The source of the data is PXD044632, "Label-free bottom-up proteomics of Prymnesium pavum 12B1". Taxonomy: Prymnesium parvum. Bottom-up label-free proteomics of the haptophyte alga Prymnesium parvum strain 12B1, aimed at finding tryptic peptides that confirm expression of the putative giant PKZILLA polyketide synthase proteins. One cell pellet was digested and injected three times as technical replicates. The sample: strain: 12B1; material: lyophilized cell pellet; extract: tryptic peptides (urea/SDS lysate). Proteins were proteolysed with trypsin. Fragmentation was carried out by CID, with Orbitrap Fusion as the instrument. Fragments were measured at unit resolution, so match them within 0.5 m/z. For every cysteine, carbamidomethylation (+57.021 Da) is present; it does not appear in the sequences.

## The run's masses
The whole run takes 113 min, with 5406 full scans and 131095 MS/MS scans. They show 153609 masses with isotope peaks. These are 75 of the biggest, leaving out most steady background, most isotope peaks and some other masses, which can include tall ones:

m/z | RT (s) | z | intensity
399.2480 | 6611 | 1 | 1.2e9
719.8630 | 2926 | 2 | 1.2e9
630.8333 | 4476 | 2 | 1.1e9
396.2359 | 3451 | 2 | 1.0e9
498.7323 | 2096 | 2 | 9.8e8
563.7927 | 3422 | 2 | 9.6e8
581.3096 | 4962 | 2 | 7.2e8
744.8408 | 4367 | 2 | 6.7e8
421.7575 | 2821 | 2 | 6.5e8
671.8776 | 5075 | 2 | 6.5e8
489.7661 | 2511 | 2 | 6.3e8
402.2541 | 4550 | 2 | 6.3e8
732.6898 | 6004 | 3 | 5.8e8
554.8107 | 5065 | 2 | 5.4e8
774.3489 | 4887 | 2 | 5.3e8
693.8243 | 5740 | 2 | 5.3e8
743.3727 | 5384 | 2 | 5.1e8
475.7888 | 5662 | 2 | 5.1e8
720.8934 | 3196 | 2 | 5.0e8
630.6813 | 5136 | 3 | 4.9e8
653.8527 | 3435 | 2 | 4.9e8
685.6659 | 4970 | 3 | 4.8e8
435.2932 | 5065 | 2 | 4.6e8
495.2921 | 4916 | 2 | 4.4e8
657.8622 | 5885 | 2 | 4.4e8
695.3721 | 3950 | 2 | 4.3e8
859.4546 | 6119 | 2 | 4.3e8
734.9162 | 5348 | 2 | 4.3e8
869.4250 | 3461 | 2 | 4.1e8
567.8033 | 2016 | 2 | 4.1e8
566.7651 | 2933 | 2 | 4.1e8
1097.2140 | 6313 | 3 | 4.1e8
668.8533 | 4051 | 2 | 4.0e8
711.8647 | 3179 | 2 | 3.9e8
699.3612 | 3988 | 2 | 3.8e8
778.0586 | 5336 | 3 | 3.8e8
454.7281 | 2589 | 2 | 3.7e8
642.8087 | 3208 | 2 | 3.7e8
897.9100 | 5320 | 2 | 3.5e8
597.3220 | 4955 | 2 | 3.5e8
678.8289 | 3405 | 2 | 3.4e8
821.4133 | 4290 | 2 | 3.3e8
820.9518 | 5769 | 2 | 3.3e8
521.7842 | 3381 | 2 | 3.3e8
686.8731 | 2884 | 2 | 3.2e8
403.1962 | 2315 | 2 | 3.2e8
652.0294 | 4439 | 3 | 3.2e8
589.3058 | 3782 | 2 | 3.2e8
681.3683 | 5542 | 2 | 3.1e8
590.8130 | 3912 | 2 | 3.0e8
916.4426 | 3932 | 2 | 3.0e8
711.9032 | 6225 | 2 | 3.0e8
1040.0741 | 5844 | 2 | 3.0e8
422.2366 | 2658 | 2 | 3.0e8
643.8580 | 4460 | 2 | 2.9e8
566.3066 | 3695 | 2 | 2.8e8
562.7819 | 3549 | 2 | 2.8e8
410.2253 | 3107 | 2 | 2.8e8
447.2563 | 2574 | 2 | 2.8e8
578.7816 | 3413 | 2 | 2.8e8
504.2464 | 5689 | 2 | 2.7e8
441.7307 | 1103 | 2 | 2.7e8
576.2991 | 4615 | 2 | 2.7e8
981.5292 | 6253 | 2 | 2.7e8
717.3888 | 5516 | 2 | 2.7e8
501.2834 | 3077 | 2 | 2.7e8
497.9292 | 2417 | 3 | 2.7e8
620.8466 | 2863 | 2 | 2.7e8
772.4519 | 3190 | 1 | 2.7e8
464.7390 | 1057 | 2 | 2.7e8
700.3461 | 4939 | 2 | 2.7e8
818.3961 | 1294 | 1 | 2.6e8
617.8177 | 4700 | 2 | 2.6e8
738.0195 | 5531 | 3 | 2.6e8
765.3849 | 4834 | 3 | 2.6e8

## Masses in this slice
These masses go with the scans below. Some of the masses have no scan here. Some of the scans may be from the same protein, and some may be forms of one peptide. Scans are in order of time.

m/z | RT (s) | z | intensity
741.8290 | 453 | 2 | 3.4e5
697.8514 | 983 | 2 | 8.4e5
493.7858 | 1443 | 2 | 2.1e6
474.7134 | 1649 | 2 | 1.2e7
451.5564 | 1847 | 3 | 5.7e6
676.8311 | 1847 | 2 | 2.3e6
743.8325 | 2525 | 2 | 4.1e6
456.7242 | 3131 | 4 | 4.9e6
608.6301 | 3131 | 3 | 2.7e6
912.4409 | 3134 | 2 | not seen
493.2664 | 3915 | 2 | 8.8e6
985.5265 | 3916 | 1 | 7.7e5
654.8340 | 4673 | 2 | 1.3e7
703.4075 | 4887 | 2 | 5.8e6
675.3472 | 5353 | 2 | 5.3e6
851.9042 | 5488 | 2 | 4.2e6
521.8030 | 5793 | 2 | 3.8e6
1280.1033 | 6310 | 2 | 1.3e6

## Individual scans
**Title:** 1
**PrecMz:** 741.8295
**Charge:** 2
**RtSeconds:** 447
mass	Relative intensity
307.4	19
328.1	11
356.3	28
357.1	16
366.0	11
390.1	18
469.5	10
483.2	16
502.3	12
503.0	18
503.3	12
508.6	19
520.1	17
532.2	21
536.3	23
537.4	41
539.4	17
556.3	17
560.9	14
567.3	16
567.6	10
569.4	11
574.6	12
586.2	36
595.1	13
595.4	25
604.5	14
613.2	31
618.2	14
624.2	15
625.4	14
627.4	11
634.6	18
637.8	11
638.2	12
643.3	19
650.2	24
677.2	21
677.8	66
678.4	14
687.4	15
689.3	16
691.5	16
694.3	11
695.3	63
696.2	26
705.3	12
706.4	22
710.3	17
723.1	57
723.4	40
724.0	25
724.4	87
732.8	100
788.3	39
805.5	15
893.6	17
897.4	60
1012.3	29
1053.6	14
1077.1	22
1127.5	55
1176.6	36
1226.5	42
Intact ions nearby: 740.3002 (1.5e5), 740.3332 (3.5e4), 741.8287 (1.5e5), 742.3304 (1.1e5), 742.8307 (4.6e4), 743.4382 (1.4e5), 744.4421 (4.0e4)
Fragment ions: none made
Leading candidate: no confident match

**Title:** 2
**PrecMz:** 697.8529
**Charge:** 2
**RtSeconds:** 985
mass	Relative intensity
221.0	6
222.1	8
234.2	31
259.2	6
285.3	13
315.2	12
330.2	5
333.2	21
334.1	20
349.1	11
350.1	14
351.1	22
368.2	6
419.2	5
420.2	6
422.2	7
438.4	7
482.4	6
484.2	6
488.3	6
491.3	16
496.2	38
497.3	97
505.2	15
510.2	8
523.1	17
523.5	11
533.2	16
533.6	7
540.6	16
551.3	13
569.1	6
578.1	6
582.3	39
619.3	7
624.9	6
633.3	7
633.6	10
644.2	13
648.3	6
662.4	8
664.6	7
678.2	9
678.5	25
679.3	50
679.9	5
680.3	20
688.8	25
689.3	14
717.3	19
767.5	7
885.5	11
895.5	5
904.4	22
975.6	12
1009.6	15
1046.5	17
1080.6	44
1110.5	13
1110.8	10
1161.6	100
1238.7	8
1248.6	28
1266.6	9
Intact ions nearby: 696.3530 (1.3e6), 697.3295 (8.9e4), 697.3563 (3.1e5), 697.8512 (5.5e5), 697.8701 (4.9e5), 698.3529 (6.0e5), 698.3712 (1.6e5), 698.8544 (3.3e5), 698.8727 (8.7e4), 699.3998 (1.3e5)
Fragment ions:
mz,ion
234.2,y2 +SK
349.1,y3 +D
420.2,y4 +A
491.3,y5 +A
717.3,y7 +PE
885.5,y9 +PA
1110.5,y12 +PGA
1266.6,y13 +R
285.3,b3 +GAR
510.2,b6 +PGA
678.5,b8 +PA
904.4,b10 +PE
975.6,b11 +A
488.3,b11++
1046.5,b12 +A
1161.6,b13 +D
1248.6,b14 +S
422.2,b5-NH3
482.4,a6
688.8,p-H2O++
Leading candidate: GARPGAPAPEAADSK - 99%
Source protein: Translocation protein SEC62 (AB1Y20_014822, A0AB34JYK9)

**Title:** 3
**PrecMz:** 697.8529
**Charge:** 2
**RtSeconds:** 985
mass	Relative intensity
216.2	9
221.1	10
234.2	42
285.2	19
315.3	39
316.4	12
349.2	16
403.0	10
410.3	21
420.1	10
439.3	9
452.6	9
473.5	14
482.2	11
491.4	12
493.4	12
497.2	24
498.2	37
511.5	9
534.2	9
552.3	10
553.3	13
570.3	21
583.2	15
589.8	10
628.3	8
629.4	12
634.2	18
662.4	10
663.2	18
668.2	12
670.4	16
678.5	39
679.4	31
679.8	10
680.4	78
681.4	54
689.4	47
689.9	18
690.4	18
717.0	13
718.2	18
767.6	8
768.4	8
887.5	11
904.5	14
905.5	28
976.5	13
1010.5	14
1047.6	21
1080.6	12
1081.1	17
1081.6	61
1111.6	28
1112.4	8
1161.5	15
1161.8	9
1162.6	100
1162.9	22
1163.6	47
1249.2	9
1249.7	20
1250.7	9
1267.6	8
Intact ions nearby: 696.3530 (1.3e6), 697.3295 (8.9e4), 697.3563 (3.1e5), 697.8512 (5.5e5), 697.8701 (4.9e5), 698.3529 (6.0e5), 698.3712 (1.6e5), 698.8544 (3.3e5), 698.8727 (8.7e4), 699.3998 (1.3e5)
Same precursor as scan 2 and at about the same time. Recurring here: scan 2's b3, b8, b10, b13, y2, y3, y4 and y5.
Fragment ions:
mz,ion
234.2,y2 +SK
349.2,y3 +D
420.1,y4 +A
491.4,y5 +A
285.2,b3 +GAR
439.3,b5 +PG
678.5,b8 +APA
904.5,b10 +PE
1161.5,b13 +AAD
216.2,y2-H2O
1249.7,y13-NH3
493.4,b6-NH3
887.5,b10-NH3
1250.7,y13-NH3 isotope
Leading candidate: GARPGAPAPEAADSK - 99%
Source protein: Translocation protein SEC62 (AB1Y20_014822, A0AB34JYK9)

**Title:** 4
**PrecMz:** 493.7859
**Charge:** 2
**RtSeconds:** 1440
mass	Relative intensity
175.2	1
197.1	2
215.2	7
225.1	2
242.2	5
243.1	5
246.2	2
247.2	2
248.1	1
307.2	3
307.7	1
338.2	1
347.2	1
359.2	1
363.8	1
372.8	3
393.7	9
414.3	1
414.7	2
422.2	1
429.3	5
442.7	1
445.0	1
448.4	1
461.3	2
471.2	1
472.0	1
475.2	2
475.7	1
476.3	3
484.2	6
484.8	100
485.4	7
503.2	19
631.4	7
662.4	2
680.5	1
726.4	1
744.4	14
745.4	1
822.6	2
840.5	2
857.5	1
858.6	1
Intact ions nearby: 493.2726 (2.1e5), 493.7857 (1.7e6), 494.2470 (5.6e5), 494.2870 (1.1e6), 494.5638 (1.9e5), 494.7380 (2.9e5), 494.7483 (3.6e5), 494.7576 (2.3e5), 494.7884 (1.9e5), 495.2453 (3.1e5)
Fragment ions:
mz,ion
307.2,y2 +CK
503.2,y4 +PV
631.4,y5 +K
744.4,y6 +L
372.8,y6++
429.3,y7++ +I
484.2,b4
662.4,b6-H2O
215.2,a2
484.8,p-H2O++
745.4,y6 isotope
Leading candidate: EILKPVCK - 99%
Source protein: TauD/TfdA-like domain-containing protein (AB1Y20_009314, A0AB34K0D8)

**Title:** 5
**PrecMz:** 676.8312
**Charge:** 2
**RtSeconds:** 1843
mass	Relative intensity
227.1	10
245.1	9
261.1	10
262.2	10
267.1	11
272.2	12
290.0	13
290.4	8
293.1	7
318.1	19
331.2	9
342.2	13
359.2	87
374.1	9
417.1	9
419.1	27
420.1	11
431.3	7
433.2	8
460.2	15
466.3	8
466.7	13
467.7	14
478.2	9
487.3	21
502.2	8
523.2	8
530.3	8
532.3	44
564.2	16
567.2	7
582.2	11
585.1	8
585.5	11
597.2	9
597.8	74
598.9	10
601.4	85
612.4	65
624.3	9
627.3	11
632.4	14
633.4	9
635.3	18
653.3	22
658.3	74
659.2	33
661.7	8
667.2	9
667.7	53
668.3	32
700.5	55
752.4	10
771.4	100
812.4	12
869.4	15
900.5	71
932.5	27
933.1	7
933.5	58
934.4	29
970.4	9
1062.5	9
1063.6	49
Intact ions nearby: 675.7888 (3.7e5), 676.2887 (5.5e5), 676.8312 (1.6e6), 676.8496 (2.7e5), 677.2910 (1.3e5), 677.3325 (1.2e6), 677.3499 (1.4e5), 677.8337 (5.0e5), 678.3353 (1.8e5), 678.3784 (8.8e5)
Fragment ions:
mz,ion
262.2,y2 +SR
359.2,y3 +P
487.3,y4 +K
601.4,y5 +N
700.5,y6 +V
771.4,y7 +A
900.5,y8 +E
1063.6,y9 +Y
532.3,y9++
597.8,y10++ +M
290.0,b3 +SAM
582.2,b5 +YE
653.3,b6 +A
752.4,b7 +V
272.2,b3-H2O
564.2,b5-H2O
635.3,b6-H2O
667.7,p-H2O++
Leading candidate: SAMYEAVNKPSR - 99%
Source protein: TauD/TfdA-like domain-containing protein (AB1Y20_009314, A0AB34K0D8)

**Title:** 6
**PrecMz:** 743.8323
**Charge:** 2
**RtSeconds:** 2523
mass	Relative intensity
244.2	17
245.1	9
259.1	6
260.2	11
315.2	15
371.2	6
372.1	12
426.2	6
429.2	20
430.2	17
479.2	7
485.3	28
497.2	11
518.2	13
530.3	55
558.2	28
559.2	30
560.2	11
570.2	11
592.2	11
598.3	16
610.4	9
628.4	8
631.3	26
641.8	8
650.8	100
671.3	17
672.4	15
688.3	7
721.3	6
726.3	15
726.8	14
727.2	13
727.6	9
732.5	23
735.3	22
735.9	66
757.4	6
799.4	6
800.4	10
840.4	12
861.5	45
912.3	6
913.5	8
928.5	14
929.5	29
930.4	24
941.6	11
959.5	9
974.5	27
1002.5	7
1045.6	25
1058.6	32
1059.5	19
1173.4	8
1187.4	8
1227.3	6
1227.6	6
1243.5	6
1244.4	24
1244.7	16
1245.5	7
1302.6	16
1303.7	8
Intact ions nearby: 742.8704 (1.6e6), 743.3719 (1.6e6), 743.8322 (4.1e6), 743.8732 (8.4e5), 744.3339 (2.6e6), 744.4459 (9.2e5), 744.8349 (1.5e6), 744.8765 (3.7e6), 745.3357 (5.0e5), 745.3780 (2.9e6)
Fragment ions:
mz,ion
244.2,y2 +PK
315.2,y3 +A
429.2,y4 +N
558.2,y5 +E
671.3,y6 +I
928.5,y8 +EQ
559.2,b5
688.3,b6 +E
929.5,b8 +QI
1058.6,b9 +E
1243.5,b11 +NA
912.3,b8-NH3
560.2,b5 isotope
1059.5,b9 isotope
Leading candidate: NADEEEQIENAPK - 99%
Source protein: Glycerophosphocholine acyltransferase 1 (AB1Y20_001003, A0AB34KAQ7)

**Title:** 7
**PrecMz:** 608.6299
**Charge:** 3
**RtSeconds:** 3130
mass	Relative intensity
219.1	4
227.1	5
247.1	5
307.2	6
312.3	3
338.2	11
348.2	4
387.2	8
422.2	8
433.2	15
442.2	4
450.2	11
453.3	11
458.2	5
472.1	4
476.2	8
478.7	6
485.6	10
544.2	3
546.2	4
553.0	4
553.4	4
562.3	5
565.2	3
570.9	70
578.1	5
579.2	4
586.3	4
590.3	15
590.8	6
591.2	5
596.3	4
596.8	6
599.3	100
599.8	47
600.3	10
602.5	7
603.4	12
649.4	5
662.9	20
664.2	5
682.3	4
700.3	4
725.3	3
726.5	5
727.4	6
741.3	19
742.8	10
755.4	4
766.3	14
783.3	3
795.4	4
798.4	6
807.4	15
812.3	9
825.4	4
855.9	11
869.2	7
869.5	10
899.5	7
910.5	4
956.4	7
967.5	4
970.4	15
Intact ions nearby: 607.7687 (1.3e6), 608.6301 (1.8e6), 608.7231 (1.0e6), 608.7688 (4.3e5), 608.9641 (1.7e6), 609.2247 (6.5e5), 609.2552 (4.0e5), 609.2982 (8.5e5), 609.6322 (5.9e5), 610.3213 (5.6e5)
Fragment ions:
mz,ion
562.3,y4
649.4,y5 +S
899.5,y7 +SY
450.2,y7++
338.2,y8+++ +I
662.9,y12++
742.8,y13++ +C
807.4,y14++ +E
855.9,y15++ +P
570.9,y15+++
755.4,b7
700.3,b13++
825.4,b15++ +IH
812.3,y6 or b8
Leading candidate: IPECPASGISYSHIHR - 99%
Source protein: VCBS repeat-containing protein (AB1Y20_021665, A0AB34JKC1)

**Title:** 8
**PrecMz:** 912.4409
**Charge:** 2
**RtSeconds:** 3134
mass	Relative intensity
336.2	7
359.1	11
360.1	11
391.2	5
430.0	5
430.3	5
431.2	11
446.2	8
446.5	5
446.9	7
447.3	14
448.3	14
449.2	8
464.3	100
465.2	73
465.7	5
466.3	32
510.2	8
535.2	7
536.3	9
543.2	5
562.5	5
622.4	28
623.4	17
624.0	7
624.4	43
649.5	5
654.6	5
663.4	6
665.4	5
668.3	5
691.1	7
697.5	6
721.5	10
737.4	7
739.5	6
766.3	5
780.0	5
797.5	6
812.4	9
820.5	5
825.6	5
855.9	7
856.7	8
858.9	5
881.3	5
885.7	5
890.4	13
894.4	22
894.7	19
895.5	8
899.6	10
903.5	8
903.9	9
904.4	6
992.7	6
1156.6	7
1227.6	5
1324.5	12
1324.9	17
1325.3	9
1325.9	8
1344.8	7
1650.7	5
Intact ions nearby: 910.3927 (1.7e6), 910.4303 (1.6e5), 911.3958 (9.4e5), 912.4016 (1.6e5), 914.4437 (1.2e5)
Same neutral mass as scan 7, in a different charge state and at about the same time. Shared peaks include scan 7's y4, y5, y7 and y15++.
Fragment ions:
mz,ion
562.5,y4
649.5,y5 +S
899.6,y7 +SY
1156.6,y10 +SGI
1227.6,y11 +A
1324.9,y12 +P
855.9,y15++ +PEC
668.3,b6
737.4,b7-H2O
812.4,y6 or b8
903.5,p-H2O++
Leading candidate: IPECPASGISYSHIHR - 90%
Source protein: VCBS repeat-containing protein (AB1Y20_021665, A0AB34JKC1)

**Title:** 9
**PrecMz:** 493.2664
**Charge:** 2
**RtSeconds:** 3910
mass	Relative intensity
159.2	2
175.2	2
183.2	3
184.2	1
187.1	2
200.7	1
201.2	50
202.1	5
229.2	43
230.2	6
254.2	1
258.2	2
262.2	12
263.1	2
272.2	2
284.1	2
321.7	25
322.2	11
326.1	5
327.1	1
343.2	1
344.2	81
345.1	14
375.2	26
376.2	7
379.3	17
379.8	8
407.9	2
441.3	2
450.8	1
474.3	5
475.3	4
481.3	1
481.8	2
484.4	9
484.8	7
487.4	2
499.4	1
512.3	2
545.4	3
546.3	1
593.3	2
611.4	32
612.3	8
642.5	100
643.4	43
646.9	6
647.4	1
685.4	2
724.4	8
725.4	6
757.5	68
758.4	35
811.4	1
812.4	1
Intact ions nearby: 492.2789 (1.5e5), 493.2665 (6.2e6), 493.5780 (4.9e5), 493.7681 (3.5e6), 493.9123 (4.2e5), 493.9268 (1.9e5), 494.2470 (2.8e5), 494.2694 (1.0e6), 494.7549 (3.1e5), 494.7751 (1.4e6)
Fragment ions:
mz,ion
262.2,y2 +SR
375.2,y3 +L
474.3,y4 +V
545.4,y5 +A
642.5,y6 +P
321.7,y6++
757.5,y7 +D
379.3,y7++
229.2,b2 +DL
344.2,b3 +D
441.3,b4 +P
512.3,b5 +A
611.4,b6 +V
724.4,b7 +L
326.1,b3-H2O
201.2,a2
484.4,p-H2O++
376.2,y3 isotope
546.3,y5 isotope
612.3,b6 isotope
643.4,y6 isotope
758.4,y7 isotope
Leading candidate: DLDPAVLSR - 99%
Source protein: TauD/TfdA-like domain-containing protein (AB1Y20_009314, A0AB34K0D8)

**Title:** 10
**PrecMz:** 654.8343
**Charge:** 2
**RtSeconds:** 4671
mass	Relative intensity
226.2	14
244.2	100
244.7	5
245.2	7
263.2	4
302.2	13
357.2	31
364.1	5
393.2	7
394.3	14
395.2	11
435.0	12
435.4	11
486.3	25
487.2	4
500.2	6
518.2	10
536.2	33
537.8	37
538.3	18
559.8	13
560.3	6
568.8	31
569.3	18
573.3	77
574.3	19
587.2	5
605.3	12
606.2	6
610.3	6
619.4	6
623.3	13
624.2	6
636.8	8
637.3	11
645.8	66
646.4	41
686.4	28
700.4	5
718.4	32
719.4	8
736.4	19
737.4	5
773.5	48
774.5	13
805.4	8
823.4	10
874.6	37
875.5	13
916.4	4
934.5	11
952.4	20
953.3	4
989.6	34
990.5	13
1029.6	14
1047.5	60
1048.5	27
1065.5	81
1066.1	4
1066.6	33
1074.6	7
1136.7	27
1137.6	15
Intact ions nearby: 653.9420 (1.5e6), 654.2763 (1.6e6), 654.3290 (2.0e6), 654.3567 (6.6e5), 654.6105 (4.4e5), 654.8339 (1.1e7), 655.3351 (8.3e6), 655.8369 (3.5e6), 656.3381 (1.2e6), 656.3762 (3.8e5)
Fragment ions:
mz,ion
244.2,y2 +PK
357.2,y3 +I
486.3,y4 +E
573.3,y5 +S
686.4,y6 +I
773.5,y7 +S
874.6,y8 +T
989.6,y9 +D
1136.7,y10 +F
568.8,y10++
619.4,y11++ +T
536.2,b5
623.3,b6 +S
736.4,b7 +I
823.4,b8 +S
952.4,b9 +E
1065.5,b10 +I
226.2,y2-H2O
559.8,y10-H2O++
610.3,y11-H2O++
302.2,b3-H2O
518.2,b5-H2O
605.3,b6-H2O
718.4,b7-H2O
805.4,b8-H2O
934.5,b9-H2O
1047.5,b10-H2O
645.8,p-H2O++
487.2,y4 isotope
574.3,y5 isotope
606.2,b6-H2O isotope
624.2,b6 isotope
719.4,b7-H2O isotope
737.4,b7 isotope
774.5,y7 isotope
875.5,y8 isotope
953.3,b9 isotope
990.5,y9 isotope
1048.5,b10-H2O isotope
1137.6,y10 isotope
Leading candidate: ATFDTSISEIPK - 99%
Source protein: TauD/TfdA-like domain-containing protein (AB1Y20_009314, A0AB34K0D8)

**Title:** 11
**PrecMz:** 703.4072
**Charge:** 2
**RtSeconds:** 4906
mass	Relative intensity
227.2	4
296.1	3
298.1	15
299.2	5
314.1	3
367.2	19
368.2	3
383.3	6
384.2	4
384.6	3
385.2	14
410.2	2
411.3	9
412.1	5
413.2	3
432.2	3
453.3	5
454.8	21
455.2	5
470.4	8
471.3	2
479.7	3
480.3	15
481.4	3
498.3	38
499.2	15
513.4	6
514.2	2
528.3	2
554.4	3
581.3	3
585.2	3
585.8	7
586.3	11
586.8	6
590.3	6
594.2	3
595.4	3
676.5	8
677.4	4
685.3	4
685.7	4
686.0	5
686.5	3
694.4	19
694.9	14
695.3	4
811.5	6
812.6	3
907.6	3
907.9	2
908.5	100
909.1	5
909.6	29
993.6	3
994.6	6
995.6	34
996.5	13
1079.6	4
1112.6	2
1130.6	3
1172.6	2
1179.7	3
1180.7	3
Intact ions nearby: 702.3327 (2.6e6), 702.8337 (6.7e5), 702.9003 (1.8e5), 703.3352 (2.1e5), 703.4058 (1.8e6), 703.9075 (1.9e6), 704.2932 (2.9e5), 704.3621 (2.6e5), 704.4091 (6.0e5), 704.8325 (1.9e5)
Fragment ions:
mz,ion
586.3,y5
811.5,y7 +PQ
908.5,y8 +P
454.8,y8++
995.6,y9 +S
1179.7,y11 +AL
590.3,y11++
227.2,b2 +LL
298.1,b3 +A
411.3,b4 +L
498.3,b5 +S
907.6,b9
385.2,y3-NH3
480.3,b5-H2O
383.3,a4
470.4,a5
694.4,p-H2O++
812.6,y7 isotope
996.5,y9 isotope
1180.7,y11 isotope
Leading candidate: LLALSPPQSPINR - 99%
Source protein: TauD/TfdA-like domain-containing protein (AB1Y20_009314, A0AB34K0D8)

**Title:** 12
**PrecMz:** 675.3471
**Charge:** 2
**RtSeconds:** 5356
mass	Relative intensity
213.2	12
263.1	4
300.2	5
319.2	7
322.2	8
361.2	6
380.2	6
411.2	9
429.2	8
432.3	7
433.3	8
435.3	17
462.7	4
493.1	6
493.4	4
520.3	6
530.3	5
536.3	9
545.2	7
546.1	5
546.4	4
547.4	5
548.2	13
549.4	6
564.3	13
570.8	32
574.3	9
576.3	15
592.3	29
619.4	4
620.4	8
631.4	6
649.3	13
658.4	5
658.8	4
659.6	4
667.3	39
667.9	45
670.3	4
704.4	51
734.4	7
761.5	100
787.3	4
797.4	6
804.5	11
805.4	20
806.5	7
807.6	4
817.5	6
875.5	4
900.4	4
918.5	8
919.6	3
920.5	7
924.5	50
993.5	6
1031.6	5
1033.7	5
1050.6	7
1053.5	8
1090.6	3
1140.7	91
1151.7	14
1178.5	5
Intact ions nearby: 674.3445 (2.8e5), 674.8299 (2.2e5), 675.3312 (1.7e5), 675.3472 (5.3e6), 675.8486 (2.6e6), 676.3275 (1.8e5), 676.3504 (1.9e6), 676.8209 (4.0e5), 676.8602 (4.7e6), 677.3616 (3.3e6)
Fragment ions:
mz,ion
319.2,y3 +DGK
432.3,y4 +L
658.4,y6 +LL
918.5,b9
900.4,b9-H2O
805.4,b8 or y7
667.3,p-NH3++
919.6,b9 isotope
Leading candidate: AETGGEFLLLDGK - 90%
Source protein: TauD/TfdA-like domain-containing protein (AB1Y20_009314, A0AB34K0D8)

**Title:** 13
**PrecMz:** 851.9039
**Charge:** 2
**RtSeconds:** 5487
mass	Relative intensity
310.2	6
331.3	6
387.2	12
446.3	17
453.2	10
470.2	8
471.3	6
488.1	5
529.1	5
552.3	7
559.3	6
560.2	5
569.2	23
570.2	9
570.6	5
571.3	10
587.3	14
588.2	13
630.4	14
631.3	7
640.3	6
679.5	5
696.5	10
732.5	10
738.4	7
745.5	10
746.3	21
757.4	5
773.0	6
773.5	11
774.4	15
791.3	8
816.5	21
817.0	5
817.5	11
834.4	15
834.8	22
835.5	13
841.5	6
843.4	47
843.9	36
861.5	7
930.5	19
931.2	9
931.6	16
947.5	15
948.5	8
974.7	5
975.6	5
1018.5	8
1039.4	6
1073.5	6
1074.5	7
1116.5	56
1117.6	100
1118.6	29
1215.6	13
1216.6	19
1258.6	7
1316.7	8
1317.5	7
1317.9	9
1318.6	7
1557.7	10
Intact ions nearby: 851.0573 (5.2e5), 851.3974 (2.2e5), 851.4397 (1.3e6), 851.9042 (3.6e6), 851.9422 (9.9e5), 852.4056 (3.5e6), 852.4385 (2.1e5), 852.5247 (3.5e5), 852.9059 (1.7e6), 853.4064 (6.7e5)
Fragment ions:
mz,ion
331.3,y3 +LAK
446.3,y4 +D
630.4,y6 +AI
745.5,y7 +D
816.5,y8 +A
930.5,y9 +N
1116.5,y10 +W
1215.6,y11 +V
1316.7,y12 +T
387.2,b3 +CPE
488.1,b4 +T
587.3,b5 +V
773.5,b6 +W
1073.5,b9 +NAD
470.2,b4-H2O
569.2,b5-H2O
843.4,p-H2O++
843.9,p-NH3++
570.2,b5-H2O isotope
631.3,y6 isotope
1317.5,y12 isotope
Leading candidate: CPETVWNADAIDLAK - 99%
Source protein: TauD/TfdA-like domain-containing protein (AB1Y20_009314, A0AB34K0D8)

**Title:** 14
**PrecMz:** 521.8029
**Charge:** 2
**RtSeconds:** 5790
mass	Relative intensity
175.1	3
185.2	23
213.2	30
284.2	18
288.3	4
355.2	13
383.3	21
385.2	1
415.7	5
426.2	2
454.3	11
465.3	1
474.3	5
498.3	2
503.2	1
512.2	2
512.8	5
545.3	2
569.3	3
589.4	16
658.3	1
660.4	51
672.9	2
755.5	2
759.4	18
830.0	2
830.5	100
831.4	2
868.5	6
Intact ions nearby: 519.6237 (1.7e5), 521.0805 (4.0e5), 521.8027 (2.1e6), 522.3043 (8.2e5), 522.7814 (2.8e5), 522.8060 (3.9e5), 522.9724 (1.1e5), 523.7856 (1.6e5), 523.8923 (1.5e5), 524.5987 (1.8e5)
Fragment ions:
mz,ion
175.1,y1 +R
288.3,y2 +L
474.3,y3 +W
589.4,y4 +D
660.4,y5 +A
759.4,y6 +V
830.5,y7 +A
415.7,y7++
213.2,b2 +LV
284.2,b3 +A
383.3,b4 +V
454.3,b5 +A
569.3,b6 +D
755.5,b7 +W
868.5,b8 +L
185.2,a2
355.2,a4
512.8,p-H2O++
831.4,y7 isotope
Leading candidate: LVAVADWLR - 99%
Source protein: Translocation protein SEC62 (AB1Y20_014822, A0AB34JYK9)

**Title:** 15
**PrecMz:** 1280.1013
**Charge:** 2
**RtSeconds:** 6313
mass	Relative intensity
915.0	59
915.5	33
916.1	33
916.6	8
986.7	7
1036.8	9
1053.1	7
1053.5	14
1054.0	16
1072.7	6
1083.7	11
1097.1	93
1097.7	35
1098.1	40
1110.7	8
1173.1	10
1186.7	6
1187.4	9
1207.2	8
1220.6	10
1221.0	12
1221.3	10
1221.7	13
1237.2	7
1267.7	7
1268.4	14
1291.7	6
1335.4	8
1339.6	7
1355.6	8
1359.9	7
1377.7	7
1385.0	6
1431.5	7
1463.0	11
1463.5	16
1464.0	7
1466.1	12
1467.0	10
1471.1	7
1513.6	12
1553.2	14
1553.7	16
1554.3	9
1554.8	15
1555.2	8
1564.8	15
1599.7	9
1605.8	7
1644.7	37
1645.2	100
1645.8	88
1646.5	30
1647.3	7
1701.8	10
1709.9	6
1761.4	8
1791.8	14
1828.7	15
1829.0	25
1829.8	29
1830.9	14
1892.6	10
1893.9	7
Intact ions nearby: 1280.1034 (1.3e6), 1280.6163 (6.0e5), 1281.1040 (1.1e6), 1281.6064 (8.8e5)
Fragment ions:
mz,ion
1083.7,y9
1268.4,y11 +GQ
1355.6,y12 +S
1513.6,y14 +SA
1791.8,y16 +YD
1892.6,y17 +T
1173.1,y21++
1291.7,b12
1186.7,b11-H2O
Leading candidate: TLPLEITYDSASGQSEEEFISSR - 90%
Source protein: TauD/TfdA-like domain-containing protein (AB1Y20_009314, A0AB34K0D8)

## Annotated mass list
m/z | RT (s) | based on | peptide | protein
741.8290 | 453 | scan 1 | unassigned | -
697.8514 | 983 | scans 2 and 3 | GARPGAPAPEAADSK | Translocation protein SEC62 (A0AB34JYK9)
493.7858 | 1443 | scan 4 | EILKPVCK | TauD/TfdA-like domain-containing protein (A0AB34K0D8)
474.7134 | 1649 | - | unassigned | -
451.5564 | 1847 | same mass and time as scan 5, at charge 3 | SAMYEAVNKPSR | TauD/TfdA-like domain-containing protein (A0AB34K0D8)
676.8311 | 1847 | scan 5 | SAMYEAVNKPSR | TauD/TfdA-like domain-containing protein (A0AB34K0D8)
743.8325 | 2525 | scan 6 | NADEEEQIENAPK | Glycerophosphocholine acyltransferase 1 (A0AB34KAQ7)
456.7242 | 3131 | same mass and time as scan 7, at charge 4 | IPECPASGISYSHIHR | VCBS repeat-containing protein (A0AB34JKC1)
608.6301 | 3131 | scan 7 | IPECPASGISYSHIHR | VCBS repeat-containing protein (A0AB34JKC1)
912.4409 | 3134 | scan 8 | IPECPASGISYSHIHR | VCBS repeat-containing protein (A0AB34JKC1)
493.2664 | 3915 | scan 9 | DLDPAVLSR | TauD/TfdA-like domain-containing protein (A0AB34K0D8)
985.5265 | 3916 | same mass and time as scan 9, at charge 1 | DLDPAVLSR | TauD/TfdA-like domain-containing protein (A0AB34K0D8)
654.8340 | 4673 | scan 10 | ATFDTSISEIPK | TauD/TfdA-like domain-containing protein (A0AB34K0D8)
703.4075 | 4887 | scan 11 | LLALSPPQSPINR | TauD/TfdA-like domain-containing protein (A0AB34K0D8)
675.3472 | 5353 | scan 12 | AETGGEFLLLDGK | TauD/TfdA-like domain-containing protein (A0AB34K0D8)
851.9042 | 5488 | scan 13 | CPETVWNADAIDLAK | TauD/TfdA-like domain-containing protein (A0AB34K0D8)
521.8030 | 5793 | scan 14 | LVAVADWLR | Translocation protein SEC62 (A0AB34JYK9)
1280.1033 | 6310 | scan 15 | TLPLEITYDSASGQSEEEFISSR | TauD/TfdA-like domain-containing protein (A0AB34K0D8)

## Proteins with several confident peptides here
- Scans 2, 3 and 14: 2 peptides of Translocation protein SEC62 (AB1Y20_014822, A0AB34JYK9). These scans cover residues 12-35 of its 359 residues.
- Scans 4, 5, 9, 10, 11, 12, 13 and 15: 8 peptides of TauD/TfdA-like domain-containing protein (AB1Y20_009314, A0AB34K0D8). These scans cover residues 52-78, 87-109, 166-177, 205-217, 222-230, 257-264 and 293-305 of its 408 residues.